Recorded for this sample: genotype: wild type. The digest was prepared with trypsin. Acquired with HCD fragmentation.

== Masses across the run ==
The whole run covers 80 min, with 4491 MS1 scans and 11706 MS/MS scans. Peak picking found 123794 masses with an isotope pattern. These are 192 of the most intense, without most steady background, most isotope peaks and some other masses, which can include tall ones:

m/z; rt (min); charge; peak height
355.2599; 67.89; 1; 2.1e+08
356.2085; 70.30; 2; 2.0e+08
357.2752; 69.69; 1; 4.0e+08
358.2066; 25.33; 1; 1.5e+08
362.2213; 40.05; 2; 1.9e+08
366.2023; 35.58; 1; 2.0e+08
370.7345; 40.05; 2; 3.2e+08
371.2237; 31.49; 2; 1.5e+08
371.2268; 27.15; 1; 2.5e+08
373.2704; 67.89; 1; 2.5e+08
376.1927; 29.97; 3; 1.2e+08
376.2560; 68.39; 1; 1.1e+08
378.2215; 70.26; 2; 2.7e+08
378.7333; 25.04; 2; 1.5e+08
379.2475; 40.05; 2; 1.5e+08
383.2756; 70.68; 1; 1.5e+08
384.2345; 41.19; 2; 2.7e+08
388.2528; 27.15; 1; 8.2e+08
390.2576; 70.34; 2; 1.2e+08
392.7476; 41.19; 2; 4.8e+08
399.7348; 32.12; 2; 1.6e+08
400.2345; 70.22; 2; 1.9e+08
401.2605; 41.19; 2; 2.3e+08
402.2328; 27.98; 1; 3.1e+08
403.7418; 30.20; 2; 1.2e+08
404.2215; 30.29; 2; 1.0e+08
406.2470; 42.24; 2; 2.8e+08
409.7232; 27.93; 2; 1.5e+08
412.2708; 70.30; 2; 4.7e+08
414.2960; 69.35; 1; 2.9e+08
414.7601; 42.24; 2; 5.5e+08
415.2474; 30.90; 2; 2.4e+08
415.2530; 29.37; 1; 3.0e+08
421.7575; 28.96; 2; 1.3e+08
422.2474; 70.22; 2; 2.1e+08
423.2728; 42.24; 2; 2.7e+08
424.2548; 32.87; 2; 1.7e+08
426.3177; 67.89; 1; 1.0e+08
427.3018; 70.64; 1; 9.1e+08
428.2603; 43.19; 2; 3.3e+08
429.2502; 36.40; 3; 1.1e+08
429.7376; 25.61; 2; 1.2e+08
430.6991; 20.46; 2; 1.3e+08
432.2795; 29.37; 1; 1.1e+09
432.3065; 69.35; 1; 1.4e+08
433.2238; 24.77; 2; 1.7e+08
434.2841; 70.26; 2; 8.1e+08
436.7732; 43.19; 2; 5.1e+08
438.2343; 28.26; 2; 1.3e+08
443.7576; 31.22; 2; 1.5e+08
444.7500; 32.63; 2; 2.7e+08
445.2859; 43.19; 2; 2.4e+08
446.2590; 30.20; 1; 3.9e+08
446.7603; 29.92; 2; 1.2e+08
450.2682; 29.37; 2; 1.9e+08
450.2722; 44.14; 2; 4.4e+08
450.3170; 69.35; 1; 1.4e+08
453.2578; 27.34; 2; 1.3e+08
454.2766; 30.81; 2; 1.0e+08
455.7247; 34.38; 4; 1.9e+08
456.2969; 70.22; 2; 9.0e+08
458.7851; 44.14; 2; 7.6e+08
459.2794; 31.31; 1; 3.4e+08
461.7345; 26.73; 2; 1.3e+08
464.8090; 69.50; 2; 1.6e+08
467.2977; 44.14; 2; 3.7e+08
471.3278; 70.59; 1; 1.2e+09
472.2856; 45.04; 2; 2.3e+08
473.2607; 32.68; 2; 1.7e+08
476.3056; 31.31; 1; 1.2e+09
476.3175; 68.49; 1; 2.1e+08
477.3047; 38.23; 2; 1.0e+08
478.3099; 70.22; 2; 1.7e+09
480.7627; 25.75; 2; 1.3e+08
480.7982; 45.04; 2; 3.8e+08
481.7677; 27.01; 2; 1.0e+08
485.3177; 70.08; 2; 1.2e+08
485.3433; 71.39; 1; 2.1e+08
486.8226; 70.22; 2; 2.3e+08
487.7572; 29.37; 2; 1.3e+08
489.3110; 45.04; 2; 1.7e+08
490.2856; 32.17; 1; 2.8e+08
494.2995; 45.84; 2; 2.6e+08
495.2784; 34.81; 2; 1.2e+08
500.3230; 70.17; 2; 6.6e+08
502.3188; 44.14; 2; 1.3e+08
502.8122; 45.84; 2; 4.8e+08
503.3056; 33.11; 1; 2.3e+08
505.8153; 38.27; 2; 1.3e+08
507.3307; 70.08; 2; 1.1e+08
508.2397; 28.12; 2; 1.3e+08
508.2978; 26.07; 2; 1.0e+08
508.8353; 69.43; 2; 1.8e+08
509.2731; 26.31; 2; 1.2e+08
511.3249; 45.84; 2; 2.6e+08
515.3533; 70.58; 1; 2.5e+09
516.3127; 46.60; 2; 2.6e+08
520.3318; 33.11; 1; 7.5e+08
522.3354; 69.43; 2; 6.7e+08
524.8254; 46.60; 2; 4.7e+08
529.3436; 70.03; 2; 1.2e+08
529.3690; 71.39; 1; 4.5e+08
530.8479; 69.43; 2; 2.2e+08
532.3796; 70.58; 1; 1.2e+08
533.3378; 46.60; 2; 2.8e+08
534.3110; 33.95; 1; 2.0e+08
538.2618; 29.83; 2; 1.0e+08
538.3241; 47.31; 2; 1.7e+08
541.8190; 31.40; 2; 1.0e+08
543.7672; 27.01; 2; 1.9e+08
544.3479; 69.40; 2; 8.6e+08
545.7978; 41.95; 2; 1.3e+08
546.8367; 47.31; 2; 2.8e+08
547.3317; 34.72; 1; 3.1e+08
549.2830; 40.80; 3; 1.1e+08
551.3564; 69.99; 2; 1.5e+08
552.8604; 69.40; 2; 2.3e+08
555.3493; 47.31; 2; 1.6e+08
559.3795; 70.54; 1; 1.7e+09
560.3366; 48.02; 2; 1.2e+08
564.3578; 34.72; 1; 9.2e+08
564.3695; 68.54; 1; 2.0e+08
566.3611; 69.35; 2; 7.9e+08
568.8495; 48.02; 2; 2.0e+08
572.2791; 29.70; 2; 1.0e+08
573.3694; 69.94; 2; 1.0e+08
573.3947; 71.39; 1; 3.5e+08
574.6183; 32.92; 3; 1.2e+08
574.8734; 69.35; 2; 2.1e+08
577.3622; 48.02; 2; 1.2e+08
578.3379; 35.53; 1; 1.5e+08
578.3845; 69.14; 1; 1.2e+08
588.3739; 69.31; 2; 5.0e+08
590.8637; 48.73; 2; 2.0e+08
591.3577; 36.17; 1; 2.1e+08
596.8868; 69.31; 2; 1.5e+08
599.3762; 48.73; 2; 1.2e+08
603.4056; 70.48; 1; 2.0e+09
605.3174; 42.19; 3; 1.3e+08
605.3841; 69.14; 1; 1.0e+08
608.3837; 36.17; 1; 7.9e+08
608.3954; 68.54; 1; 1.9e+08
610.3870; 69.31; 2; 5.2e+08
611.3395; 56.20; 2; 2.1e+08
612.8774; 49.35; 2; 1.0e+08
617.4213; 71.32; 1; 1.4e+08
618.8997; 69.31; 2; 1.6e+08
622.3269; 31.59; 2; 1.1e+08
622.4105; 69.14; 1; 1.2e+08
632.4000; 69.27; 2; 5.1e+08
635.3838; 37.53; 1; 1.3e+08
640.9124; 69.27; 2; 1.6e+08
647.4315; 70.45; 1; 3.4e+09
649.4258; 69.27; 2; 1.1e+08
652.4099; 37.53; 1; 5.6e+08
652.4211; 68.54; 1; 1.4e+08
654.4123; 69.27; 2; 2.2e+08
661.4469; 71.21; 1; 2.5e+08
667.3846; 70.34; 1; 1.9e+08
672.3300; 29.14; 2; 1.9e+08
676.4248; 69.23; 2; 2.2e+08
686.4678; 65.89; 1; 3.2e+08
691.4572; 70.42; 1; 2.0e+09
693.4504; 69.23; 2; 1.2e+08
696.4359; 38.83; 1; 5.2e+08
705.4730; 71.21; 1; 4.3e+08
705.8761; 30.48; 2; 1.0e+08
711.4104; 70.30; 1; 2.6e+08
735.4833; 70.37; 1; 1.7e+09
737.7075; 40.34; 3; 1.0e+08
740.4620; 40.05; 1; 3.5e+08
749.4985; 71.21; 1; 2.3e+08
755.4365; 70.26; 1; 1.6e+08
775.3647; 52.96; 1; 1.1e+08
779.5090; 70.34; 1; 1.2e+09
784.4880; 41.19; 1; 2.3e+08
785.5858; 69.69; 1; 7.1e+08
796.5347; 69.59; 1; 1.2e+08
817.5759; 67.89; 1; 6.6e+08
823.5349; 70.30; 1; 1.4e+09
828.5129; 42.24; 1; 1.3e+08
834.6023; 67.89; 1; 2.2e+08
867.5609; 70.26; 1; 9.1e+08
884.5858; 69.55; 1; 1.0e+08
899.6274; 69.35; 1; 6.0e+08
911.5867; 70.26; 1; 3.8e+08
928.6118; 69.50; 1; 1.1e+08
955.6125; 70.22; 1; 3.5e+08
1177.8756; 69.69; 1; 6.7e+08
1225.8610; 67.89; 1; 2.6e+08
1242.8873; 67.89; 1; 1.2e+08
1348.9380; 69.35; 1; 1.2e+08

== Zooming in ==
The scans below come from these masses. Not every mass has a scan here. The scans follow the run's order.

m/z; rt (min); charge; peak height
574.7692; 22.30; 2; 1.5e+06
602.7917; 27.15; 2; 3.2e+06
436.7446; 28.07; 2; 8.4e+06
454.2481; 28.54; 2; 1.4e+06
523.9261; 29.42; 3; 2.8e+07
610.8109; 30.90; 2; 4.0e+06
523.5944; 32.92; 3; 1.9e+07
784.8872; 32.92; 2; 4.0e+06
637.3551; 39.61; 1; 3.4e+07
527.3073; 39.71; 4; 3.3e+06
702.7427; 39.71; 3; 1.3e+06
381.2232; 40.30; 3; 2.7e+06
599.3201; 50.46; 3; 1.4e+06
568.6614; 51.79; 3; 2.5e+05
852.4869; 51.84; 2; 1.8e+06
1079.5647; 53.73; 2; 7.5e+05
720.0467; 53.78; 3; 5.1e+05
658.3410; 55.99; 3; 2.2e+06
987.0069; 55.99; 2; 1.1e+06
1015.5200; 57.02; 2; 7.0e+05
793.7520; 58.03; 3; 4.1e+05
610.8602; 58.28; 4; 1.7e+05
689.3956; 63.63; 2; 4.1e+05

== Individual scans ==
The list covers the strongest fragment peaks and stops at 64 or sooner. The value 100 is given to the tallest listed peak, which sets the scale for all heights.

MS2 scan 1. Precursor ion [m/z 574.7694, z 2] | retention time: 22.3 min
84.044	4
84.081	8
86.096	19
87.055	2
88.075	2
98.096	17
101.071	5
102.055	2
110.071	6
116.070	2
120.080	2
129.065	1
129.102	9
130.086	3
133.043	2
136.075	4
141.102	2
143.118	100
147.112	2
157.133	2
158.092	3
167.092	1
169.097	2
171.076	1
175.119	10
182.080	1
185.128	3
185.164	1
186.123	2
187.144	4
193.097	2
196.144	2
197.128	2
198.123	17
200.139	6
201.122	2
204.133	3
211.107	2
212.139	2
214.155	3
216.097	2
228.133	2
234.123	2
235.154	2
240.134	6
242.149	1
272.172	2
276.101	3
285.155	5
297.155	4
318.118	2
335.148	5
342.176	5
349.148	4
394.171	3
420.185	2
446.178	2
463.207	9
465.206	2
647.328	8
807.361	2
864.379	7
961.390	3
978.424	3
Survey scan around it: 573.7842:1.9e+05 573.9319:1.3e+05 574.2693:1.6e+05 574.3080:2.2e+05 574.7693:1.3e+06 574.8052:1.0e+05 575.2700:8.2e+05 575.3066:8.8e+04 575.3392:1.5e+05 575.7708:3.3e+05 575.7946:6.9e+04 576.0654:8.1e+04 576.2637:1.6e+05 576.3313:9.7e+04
What each peak is: 84.044 Imm-Q-NH3; 86.096 Imm-L/I; 87.055 Imm-N; 101.071 Imm-Q; 133.043 Imm-C(cam); 143.118 a1; 157.133 int AI-CO; 158.092 y1-NH3; 175.119 y1; 185.128 int AI; 214.155 int IQ-CO; 242.149 int IQ; 285.155 b2; 318.118 y2-NH3; 335.148 y2; 342.176 b3; 446.178 y3-NH3; 463.207 y3; 647.328 y5; 807.361 y6; 864.379 y7; 961.390 y8-NH3; 978.424 y8
Match: (+57.02)-INGC(+57.02)AIQC(+57.02)R (prob. 90%)

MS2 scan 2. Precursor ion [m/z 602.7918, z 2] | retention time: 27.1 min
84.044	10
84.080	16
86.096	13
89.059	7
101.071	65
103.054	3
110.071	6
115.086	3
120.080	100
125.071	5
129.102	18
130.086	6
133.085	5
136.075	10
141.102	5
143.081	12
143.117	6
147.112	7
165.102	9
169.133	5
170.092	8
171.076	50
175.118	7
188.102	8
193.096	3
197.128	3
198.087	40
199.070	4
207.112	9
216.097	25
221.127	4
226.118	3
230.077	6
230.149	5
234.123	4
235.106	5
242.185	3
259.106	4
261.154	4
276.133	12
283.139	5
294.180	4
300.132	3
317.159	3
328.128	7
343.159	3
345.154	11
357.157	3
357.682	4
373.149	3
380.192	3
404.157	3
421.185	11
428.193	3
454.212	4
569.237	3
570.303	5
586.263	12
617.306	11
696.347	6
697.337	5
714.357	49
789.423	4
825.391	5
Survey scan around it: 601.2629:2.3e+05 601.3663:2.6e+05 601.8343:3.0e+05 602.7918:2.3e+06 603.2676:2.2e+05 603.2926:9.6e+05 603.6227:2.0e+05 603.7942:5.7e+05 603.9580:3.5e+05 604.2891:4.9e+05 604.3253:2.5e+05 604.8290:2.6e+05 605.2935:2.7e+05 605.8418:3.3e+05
What each peak is: 84.044 Imm-Q-NH3; 84.080 Imm-K-NH3; 101.071 a1; 120.080 Imm-F; 129.102 y1-H2O; 130.086 y1-NH3; 147.112 y1; 169.133 int PV-CO; 188.102 a2; 197.128 int PV; 198.087 b2-H2O; 207.112 int SF-CO; 216.097 b2; 226.118 int QP; 235.106 int SF; 261.154 y2; 276.133 int FQ; 294.180 int PPV; 345.154 b3-H2O; 357.157 int PVC(+57.02); 357.682 y6++; 404.157 y3-NH3; 421.185 y3; 454.212 int PPVC(+57.02); 617.306 y5; 697.337 y6-NH3; 714.357 y6; 825.391 y7-NH3
Match: (+57.02)-ASFQPPVC(+57.02)NK (prob. 75%)

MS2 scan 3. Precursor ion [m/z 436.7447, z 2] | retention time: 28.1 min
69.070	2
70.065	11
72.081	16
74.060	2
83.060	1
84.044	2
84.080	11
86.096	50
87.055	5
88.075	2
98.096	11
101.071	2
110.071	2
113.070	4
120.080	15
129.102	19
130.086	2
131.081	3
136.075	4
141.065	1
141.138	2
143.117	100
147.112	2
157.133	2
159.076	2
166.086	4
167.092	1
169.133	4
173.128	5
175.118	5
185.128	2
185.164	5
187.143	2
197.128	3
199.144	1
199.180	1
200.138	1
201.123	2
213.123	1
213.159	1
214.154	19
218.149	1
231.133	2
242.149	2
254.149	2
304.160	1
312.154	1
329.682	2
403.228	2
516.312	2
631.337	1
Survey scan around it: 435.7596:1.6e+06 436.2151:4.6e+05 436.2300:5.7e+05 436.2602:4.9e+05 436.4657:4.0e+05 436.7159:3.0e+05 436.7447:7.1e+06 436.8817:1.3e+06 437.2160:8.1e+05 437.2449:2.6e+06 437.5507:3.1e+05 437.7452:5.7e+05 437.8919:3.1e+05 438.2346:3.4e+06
What each peak is: 72.081 Imm-V; 84.044 Imm-E-H2O; 86.096 Imm-L/I; 143.117 a1; 175.118 y1; 185.164 int LV-CO; 213.159 int LV; 214.154 a2; 242.149 b2; 304.160 y2; 403.228 y3; 516.312 y4; 631.337 y5
Match: (+57.02)-LADLVER (prob. 65%)

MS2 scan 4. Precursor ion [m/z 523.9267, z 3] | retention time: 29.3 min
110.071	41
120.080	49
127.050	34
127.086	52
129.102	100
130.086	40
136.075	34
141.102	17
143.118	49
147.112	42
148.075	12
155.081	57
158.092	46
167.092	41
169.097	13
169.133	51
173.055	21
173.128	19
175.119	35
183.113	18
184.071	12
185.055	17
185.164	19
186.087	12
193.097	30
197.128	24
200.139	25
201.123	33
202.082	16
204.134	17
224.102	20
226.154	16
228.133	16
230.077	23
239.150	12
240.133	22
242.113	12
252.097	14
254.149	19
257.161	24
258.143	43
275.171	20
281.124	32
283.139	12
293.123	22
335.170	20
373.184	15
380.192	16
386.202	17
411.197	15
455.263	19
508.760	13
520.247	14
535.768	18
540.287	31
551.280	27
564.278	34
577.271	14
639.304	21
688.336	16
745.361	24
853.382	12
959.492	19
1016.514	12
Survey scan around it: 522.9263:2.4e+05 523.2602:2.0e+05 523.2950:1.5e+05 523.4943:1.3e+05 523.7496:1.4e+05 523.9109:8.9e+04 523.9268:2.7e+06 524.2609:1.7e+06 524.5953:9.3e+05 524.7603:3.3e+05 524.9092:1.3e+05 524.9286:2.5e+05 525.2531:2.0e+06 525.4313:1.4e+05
What each peak is: 110.071 Imm-H; 120.080 Imm-F; 129.102 y1-H2O; 130.086 y1-NH3; 147.112 y1; 173.055 b2; 202.082 a3; 230.077 b3; 254.149 int GPV; 257.161 y2-H2O; 258.143 y2-NH3; 275.171 y2; 373.184 y5++; 386.202 y3-H2O; 508.760 y8++; 551.280 y4; 564.278 y9-NH3++; 639.304 b12-H2O++; 745.361 y5; 959.492 y7; 1016.514 y8
Match: GDGPVQGTIH(+57.02)FEQK (prob. 75%)

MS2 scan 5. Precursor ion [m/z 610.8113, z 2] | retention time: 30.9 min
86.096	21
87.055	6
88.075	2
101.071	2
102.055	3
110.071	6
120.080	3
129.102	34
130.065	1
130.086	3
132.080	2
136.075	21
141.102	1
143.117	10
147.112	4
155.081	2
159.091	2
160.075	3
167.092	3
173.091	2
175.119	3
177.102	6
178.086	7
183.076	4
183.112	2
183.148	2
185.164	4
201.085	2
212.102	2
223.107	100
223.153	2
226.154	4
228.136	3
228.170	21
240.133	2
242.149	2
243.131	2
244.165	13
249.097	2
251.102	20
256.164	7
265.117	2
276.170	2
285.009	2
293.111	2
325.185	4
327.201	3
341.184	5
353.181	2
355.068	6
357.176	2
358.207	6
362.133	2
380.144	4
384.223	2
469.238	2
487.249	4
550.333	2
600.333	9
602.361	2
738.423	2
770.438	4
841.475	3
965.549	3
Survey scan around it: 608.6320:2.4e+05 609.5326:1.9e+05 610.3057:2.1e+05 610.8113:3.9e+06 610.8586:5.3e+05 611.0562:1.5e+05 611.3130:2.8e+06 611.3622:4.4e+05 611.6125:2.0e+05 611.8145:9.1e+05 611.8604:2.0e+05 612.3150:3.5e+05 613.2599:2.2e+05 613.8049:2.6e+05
What each peak is: 86.096 Imm-L/I; 87.055 Imm-N; 102.055 Imm-E; 129.102 y1-H2O; 130.086 y1-NH3; 136.075 Imm-Y; 147.112 y1; 173.091 int EA-CO; 183.076 int EA-H2O; 201.085 int EA; 212.102 int NP; 223.107 a2; 226.154 y2-H2O; 242.149 int AGI; 243.131 int LE; 244.165 y2; 251.102 b2; 265.117 int YE-CO; 293.111 int YE; 341.184 y3-NH3; 357.176 int LEN; 358.207 y3; 362.133 b3-H2O; 380.144 b3; 469.238 y4-H2O; 487.249 y4; 600.333 y5; 770.438 y7; 841.475 y8
Match: SYEAGILENPK (prob. 99%)

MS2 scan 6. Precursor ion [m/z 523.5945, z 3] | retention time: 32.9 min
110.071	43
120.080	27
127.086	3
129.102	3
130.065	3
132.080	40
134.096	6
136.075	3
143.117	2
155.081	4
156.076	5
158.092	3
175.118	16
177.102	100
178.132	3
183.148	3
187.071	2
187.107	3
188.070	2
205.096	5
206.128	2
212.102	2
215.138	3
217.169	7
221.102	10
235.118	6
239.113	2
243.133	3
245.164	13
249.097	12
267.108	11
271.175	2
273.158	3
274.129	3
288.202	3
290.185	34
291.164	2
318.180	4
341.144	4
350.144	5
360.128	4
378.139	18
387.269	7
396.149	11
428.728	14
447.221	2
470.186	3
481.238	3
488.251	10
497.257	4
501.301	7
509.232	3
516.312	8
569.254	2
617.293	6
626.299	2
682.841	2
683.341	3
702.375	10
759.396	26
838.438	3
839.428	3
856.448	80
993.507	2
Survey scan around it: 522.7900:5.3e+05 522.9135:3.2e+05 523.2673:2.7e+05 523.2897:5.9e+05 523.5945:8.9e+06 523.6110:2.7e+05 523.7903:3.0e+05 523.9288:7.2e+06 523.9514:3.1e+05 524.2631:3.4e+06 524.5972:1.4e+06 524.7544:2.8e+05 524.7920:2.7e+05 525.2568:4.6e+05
What each peak is: 110.071 Imm-H; 120.080 Imm-F; 127.086 int PG-CO; 155.081 int PG; 158.092 y1-NH3; 175.118 y1; 177.102 a1; 187.071 int GE; 205.096 b1; 212.102 int PGG; 215.138 int LE-CO; 235.118 int HP; 239.113 int EH-CO; 243.133 int LE; 249.097 int EH-H2O; 267.108 int EH; 271.175 y2-NH3; 288.202 y2; 290.185 a2; 318.180 b2; 341.144 int PGGE; 378.139 int EEH-H2O; 387.269 y3; 396.149 int EEH; 428.728 y8++; 447.221 b3; 470.186 int PGGEE; 488.251 y9-H2O++; 497.257 y9++; 509.232 int LEEH; 516.312 y4; 569.254 int PGGEEV; 617.293 y11-H2O++; 626.299 y11++; 682.841 y12++; 683.341 y12++ M+1; 702.375 y6; 759.396 y7; 838.438 y8-H2O; 839.428 y8-NH3; 856.448 y8; 993.507 y9
Match: (+57.02)-FLEEHPGGEEVLR (prob. 90%)

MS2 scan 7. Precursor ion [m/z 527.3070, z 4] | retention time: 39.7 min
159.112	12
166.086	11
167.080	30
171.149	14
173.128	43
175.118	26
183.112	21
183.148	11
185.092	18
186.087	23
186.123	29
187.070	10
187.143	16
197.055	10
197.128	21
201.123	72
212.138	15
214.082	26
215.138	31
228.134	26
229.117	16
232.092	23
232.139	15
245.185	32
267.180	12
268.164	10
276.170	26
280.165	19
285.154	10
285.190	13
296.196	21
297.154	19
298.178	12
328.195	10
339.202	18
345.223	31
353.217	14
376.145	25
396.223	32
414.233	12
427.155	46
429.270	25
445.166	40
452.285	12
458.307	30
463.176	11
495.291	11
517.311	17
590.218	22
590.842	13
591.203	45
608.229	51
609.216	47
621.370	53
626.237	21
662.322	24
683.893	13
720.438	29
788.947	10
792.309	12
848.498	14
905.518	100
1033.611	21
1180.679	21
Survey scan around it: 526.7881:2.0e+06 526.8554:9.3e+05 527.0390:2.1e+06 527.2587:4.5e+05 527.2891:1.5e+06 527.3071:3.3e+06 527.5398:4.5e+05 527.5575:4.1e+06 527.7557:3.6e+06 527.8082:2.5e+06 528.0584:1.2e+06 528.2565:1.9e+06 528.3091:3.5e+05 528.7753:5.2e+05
What each peak is: 175.118 y1; 201.123 a2; 229.117 b2; 232.139 y2; 285.154 int GQV; 285.190 int GKV; 328.195 y3-NH3; 345.223 y3; 396.223 b4-H2O; 414.233 b4; 458.307 y4; 495.291 b5-H2O; 517.311 y9++; 590.842 y10++; 621.370 y5; 683.893 y12++; 720.438 y6; 788.947 y14-NH3++; 848.498 y7; 905.518 y8; 1033.611 y9; 1180.679 y10
Match: VEGKVQVSVFKGQVYILGR (prob. 99%)

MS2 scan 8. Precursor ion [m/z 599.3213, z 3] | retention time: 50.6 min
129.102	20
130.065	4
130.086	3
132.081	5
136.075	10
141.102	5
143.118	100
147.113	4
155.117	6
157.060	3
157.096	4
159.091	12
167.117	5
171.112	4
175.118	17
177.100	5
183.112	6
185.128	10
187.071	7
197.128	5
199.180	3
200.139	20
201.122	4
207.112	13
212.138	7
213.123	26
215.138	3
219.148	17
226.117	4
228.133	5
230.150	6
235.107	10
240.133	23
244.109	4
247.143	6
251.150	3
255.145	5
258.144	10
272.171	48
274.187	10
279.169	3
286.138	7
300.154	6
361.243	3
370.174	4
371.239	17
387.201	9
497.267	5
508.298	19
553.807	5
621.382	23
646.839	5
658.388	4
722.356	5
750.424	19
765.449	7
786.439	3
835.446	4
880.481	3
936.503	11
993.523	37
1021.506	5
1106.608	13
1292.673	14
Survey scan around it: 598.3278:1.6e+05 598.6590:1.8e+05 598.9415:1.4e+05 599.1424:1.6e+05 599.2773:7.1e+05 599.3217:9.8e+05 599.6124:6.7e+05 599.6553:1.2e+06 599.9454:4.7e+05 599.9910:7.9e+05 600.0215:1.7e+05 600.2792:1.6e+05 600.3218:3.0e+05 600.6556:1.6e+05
What each peak is: 129.102 int VG-CO; 143.118 a1; 157.096 int VG; 159.091 Imm-W; 171.112 b1; 175.118 y1; 187.071 int GE; 197.128 int VP; 207.112 int SF-CO; 219.148 int FV-CO; 230.150 a2; 235.107 int SF; 240.133 b2-H2O; 244.109 int GW; 247.143 int FV; 251.150 int LH; 255.145 y2-NH3; 258.144 b2; 272.171 y2; 286.138 int VGE; 300.154 int GEL; 371.239 y3; 387.201 b3-H2O; 497.267 y8++; 508.298 y4; 553.807 y9++; 621.382 y5; 646.839 y11++; 750.424 y6; 936.503 y7; 993.523 y8; 1106.608 y9; 1292.673 y11
Match: (+57.02)-LSFVGELGWELHVPR (prob. 90%)

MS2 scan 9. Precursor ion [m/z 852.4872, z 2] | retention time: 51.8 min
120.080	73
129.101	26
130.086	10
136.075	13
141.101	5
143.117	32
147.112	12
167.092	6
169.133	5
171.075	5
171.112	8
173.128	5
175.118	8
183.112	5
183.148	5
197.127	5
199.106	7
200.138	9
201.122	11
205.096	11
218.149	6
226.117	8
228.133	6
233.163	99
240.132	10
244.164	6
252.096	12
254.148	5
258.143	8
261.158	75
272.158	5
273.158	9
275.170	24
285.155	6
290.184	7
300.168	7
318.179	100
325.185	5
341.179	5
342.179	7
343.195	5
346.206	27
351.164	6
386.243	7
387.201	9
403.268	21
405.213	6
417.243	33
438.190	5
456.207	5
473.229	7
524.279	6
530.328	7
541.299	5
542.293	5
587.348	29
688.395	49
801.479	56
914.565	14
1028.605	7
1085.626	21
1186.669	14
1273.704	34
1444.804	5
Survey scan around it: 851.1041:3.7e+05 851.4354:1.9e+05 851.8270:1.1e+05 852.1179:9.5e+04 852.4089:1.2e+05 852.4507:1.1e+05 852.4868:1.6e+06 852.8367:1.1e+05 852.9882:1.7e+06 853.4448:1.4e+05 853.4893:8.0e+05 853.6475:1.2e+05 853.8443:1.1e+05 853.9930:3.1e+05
What each peak is: 120.080 Imm-F; 129.101 y1-H2O; 130.086 y1-NH3; 143.117 int GI-CO; 147.112 y1; 171.112 int GI; 200.138 y2-H2O; 201.122 y2-NH3; 205.096 int FG; 218.149 y2; 228.133 int NI; 233.163 a2; 254.148 int ITG-H2O; 258.143 y3-NH3; 261.158 b2; 272.158 int ITG; 275.170 y3; 285.155 int GNI; 290.184 a3; 300.168 b3-H2O; 318.179 b3; 343.195 int TGLA; 346.206 y4; 405.213 int FGIS; 417.243 y5; 530.328 y6; 587.348 y7; 688.395 y8; 801.479 y9; 914.565 y10; 1028.605 y11; 1085.626 y12; 1186.669 y13; 1273.704 y14
Match: LFGISTGNIITGLAAGAK (prob. 99%)

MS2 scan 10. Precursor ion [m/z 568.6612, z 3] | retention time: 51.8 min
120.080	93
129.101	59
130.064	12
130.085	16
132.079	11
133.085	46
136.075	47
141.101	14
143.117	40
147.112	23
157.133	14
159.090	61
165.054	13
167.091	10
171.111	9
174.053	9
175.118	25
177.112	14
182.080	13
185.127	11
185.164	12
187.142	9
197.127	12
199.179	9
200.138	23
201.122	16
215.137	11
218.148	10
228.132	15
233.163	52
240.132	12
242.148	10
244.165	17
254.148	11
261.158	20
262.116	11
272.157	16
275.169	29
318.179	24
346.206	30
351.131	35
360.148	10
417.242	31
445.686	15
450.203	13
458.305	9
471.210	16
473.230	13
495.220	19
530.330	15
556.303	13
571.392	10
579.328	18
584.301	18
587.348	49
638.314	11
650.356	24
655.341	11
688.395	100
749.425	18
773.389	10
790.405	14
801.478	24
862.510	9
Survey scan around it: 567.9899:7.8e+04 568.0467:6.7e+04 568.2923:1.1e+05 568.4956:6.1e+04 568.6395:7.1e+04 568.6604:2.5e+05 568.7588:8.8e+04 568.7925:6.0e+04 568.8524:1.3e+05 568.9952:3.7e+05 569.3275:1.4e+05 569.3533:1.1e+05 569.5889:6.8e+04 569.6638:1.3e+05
Same neutral mass as scan 9, at another charge and at about the same time. Shared peaks include scan 9's y2, y3, y4, y5, y6, y7, y8 and y9.
What each peak is: 120.080 Imm-F; 129.101 y1-H2O; 130.085 y1-NH3; 147.112 y1; 200.138 y2-H2O; 201.122 y2-NH3; 218.148 y2; 233.163 a2; 242.148 int GLA; 254.148 int ITG-H2O; 261.158 b2; 272.157 int ITG; 275.169 y3; 318.179 b3; 346.206 y4; 360.148 int STGN; 417.242 y5; 530.330 y6; 587.348 y7; 688.395 y8; 790.405 b8; 801.478 y9
Match: LFGISTGNIITGLAAGAK (prob. 99%)

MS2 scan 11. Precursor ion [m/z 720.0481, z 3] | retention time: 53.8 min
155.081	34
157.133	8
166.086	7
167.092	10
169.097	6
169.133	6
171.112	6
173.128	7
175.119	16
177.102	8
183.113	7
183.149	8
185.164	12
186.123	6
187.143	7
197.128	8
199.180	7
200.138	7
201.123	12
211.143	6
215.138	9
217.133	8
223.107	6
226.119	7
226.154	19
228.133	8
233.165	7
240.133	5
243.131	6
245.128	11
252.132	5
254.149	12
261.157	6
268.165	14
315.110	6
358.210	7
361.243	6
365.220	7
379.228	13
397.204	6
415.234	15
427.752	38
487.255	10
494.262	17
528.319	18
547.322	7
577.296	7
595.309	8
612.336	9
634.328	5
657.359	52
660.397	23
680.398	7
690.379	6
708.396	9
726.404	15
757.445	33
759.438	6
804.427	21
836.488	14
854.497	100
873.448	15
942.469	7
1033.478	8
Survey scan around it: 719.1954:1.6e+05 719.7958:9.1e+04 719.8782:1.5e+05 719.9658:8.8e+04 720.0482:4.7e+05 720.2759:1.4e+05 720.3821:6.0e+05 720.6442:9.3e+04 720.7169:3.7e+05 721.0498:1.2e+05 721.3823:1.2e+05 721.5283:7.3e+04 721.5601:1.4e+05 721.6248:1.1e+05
What each peak is: 155.081 int PG; 169.133 int VP-CO; 171.112 b1; 187.143 int TL-CO; 197.128 int VP; 215.138 int TL; 217.133 int PF-CO; 233.165 int FL-CO; 245.128 int PF; 252.132 int PPG; 254.149 int PGV; 261.157 int FL; 268.165 b2; 315.110 int C(+57.02)PG; 358.210 int PFL; 361.243 y3; 365.220 int PPGL; 379.228 y7++; 397.204 int PGLE; 415.234 b3; 427.752 y8++; 487.255 int PFLE; 494.262 int PPGLE; 528.319 b4; 595.309 int PPGLET; 657.359 b5; 660.397 y6; 757.445 y7; 804.427 b6; 836.488 y8-H2O; 854.497 y8; 873.448 b7-H2O; 1033.478 b8-H2O
Match: (+57.02)-IPFLEFSC(+57.02)PGVPPGLETLK (prob. 90%)

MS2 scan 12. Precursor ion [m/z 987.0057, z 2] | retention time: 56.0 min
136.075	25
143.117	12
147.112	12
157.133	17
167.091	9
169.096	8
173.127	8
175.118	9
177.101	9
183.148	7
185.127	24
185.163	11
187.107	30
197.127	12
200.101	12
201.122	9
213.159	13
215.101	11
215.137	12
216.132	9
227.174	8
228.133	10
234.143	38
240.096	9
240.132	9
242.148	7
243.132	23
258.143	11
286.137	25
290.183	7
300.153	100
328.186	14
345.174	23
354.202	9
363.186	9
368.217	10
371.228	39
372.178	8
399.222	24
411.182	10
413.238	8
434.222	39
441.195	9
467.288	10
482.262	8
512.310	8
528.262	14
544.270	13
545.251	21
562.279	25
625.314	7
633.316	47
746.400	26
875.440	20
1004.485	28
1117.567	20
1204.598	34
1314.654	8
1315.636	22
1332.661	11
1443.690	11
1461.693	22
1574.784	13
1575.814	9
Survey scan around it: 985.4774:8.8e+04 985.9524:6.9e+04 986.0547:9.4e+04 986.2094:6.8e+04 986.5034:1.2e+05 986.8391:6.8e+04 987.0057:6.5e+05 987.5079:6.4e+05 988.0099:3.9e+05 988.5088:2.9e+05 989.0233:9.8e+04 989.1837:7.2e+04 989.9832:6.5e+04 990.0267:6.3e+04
What each peak is: 147.112 y1; 157.133 a2; 173.127 int SL-CO; 185.127 b2; 185.163 int VL-CO; 187.107 int DV-CO; 200.101 int AQ; 201.122 int SL; 213.159 int VL; 215.101 int DV; 215.137 int LE-CO; 216.132 y2-H2O; 234.143 y2; 243.132 int LE; 286.137 int ADV; 300.153 b3; 328.186 int DVL; 345.174 y3-H2O; 363.186 y3; 371.228 a4; 399.222 b4; 434.222 y4; 512.310 b5; 544.270 y5-H2O; 545.251 y5-NH3; 562.279 y5; 633.316 y6; 746.400 y7; 875.440 y8; 1004.485 y9; 1117.567 y10; 1204.598 y11; 1314.654 y12-H2O; 1315.636 y12-NH3; 1332.661 y12; 1443.690 y13-H2O; 1461.693 y13; 1574.784 y14
Match: LADVLEQSLEELAQAESK (prob. 99%)

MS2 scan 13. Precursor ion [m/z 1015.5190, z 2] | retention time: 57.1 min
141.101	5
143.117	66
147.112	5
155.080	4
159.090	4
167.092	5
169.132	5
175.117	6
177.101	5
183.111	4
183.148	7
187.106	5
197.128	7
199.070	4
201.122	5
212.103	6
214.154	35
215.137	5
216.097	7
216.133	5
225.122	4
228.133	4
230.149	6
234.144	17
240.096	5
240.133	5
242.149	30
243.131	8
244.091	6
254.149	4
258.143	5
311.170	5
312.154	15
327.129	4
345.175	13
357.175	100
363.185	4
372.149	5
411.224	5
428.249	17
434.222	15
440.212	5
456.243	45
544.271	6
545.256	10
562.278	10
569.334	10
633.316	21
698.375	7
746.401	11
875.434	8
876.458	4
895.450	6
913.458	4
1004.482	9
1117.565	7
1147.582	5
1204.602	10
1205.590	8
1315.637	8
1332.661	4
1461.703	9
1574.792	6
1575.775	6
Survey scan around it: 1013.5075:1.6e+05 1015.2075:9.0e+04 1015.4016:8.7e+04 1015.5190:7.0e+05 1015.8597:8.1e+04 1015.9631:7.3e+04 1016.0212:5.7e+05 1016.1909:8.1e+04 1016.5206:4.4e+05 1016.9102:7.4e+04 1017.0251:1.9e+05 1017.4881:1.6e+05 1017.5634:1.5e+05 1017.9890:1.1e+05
Compared with scan 12, this peptide measures about 57.03 Da heavier. Recurring here: that scan's y7, y8, y9, y10, y11, y12, y13 and y14. Moved by the same mass: scan 12's b2 to 242.149, b3 to 357.175, b4 to 456.243, b5 to 569.334.
What each peak is: 143.117 a1; 147.112 y1; 183.111 int SL-H2O; 201.122 int SL; 214.154 a2; 215.137 int LE-CO; 216.097 int QS; 216.133 y2-H2O; 225.122 int LE-H2O; 234.144 y2; 242.149 b2; 243.131 int LE; 345.175 y3-H2O; 357.175 b3; 363.185 y3; 428.249 a4; 434.222 y4; 456.243 b4; 544.271 y5-H2O; 545.256 y5-NH3; 562.278 y5; 569.334 b5; 633.316 y6; 698.375 b6; 746.401 y7; 875.434 y8; 895.450 b8-H2O; 913.458 b8; 1004.482 y9; 1117.565 y10; 1204.602 y11; 1315.637 y12-NH3; 1332.661 y12; 1461.703 y13; 1574.792 y14
Match: (+57.02)-LADVLEQSLEELAQAESK (prob. 75%)

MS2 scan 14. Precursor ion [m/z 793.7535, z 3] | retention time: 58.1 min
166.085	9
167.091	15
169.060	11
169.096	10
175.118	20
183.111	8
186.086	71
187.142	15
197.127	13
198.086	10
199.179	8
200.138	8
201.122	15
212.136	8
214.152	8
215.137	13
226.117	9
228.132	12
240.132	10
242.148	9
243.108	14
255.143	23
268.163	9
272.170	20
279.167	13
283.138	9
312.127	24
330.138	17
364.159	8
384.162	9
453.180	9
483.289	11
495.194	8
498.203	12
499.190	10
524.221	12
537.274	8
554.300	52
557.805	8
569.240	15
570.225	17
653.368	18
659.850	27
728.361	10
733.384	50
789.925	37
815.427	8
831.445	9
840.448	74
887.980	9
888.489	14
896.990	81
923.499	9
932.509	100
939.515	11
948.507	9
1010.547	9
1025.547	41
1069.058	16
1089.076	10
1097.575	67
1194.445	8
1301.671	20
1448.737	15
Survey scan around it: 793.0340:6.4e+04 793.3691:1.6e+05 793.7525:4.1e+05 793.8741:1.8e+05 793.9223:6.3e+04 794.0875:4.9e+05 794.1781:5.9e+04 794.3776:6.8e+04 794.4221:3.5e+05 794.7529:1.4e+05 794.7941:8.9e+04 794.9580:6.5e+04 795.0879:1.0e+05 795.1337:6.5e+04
What each peak is: 175.118 y1; 186.086 b2; 187.142 int LT-CO; 197.127 int VP; 215.137 int LT; 226.117 int QP; 243.108 b3; 255.143 y2-NH3; 272.170 y2; 283.138 int PGQ; 312.127 b4-H2O; 330.138 b4; 498.203 b5-H2O; 537.274 y5-NH3; 554.300 y5; 557.805 y10++; 569.240 b6-H2O; 653.368 y6; 659.850 y12++; 733.384 y13++; 789.925 y14++; 831.445 y15-H2O++; 840.448 y15++; 887.980 y16-H2O++; 888.489 y16-H2O++ M+1; 896.990 y16++; 923.499 y17-H2O++; 932.509 y17++; 939.515 y8-NH3; 1010.547 y9-NH3; 1025.547 y18++; 1069.058 y19++; 1097.575 y20++; 1301.671 y12-NH3; 1448.737 y13-NH3
Match: (+57.02)-GAGSWALTLFGFSAFRVPGQPR (prob. 60%)

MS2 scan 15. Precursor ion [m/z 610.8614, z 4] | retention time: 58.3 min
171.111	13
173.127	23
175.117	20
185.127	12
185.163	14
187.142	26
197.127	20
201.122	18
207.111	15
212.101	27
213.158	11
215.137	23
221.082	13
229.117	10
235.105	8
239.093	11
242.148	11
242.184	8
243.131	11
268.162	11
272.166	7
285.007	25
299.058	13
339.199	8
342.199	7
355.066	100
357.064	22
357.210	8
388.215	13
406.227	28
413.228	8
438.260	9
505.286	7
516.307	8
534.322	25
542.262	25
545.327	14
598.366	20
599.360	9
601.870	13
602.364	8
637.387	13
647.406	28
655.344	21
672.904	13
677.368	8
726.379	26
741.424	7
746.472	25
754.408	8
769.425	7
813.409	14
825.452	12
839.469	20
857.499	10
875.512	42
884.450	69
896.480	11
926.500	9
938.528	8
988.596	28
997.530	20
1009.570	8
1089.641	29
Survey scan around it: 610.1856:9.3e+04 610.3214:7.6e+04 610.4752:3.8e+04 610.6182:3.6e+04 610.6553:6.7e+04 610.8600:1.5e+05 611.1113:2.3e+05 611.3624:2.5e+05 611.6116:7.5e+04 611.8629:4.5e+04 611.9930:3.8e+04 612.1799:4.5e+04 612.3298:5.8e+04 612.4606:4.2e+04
What each peak is: 171.111 int VA; 185.127 int AI; 185.163 int IV-CO; 187.142 int LT-CO; 197.127 int LT-H2O; 201.122 int DI-CO; 212.101 b3-H2O; 213.158 int IV; 215.137 int LT; 229.117 int DI; 242.148 int VAA; 242.184 int LK; 243.131 int LE; 342.199 int LEV; 357.210 int AALT; 388.215 y4-H2O; 406.227 y4; 438.260 y8++; 516.307 y5-H2O; 534.322 y5; 545.327 y10++; 601.870 y11++; 637.387 y12++; 647.406 y6; 672.904 y13++; 746.472 y7; 769.425 b8; 857.499 y8-H2O; 875.512 y8; 884.450 b9; 988.596 y9; 997.530 b10; 1009.570 b20-NH3++; 1089.641 y10
Match: ASAIARQADIVAALTLEVLKGTTK (prob. 99%)

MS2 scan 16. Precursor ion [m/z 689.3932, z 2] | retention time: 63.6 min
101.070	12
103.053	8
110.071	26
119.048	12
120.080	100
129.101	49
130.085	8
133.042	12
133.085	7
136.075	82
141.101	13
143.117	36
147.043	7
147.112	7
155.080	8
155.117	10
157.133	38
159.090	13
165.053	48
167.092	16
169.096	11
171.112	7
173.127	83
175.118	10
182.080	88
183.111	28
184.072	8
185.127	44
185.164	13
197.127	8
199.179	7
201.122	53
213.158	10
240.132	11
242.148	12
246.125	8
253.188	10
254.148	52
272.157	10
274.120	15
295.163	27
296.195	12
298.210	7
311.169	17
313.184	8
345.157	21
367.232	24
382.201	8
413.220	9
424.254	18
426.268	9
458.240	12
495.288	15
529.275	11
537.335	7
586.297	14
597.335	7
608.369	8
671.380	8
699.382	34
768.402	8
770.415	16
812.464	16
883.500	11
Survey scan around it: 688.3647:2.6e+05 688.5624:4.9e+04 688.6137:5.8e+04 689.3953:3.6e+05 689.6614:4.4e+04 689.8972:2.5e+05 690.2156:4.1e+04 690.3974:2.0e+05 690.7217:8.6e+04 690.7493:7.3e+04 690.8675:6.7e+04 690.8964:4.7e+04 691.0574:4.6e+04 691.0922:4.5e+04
What each peak is: 133.042 Imm-C(cam); 136.075 Imm-Y; 157.133 a2; 182.080 y1; 185.127 b2; 242.148 int LAG; 254.148 int ALS-H2O; 272.157 int ALS; 295.163 y2; 298.210 b3; 313.184 int AGLA; 345.157 int ALC(+57.02); 458.240 b4; 699.382 b7; 812.464 b8; 883.500 b9
Match: LALC(+57.02)LAGLALSLY (prob. 99%)

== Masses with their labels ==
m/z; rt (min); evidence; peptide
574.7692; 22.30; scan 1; (+57.02)-INGC(+57.02)AIQC(+57.02)R
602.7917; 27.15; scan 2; (+57.02)-ASFQPPVC(+57.02)NK (uncertain)
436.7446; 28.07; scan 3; (+57.02)-LADLVER (uncertain)
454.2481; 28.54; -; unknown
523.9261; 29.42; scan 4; GDGPVQGTIH(+57.02)FEQK (uncertain)
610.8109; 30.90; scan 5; SYEAGILENPK
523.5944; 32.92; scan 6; (+57.02)-FLEEHPGGEEVLR
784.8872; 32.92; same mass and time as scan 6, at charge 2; (+57.02)-FLEEHPGGEEVLR
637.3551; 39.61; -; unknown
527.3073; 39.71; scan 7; VEGKVQVSVFKGQVYILGR
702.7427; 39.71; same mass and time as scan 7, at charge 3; VEGKVQVSVFKGQVYILGR
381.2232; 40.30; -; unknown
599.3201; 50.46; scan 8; (+57.02)-LSFVGELGWELHVPR
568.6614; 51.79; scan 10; LFGISTGNIITGLAAGAK
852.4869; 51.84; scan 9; LFGISTGNIITGLAAGAK
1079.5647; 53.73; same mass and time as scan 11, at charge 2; (+57.02)-IPFLEFSC(+57.02)PGVPPGLETLK
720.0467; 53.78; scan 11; (+57.02)-IPFLEFSC(+57.02)PGVPPGLETLK
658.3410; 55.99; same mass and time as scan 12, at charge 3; LADVLEQSLEELAQAESK
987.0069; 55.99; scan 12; LADVLEQSLEELAQAESK
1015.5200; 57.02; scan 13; (+57.02)-LADVLEQSLEELAQAESK (uncertain)
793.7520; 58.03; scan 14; (+57.02)-GAGSWALTLFGFSAFRVPGQPR (uncertain)
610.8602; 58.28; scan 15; ASAIARQADIVAALTLEVLKGTTK
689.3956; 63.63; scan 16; LALC(+57.02)LAGLALSLY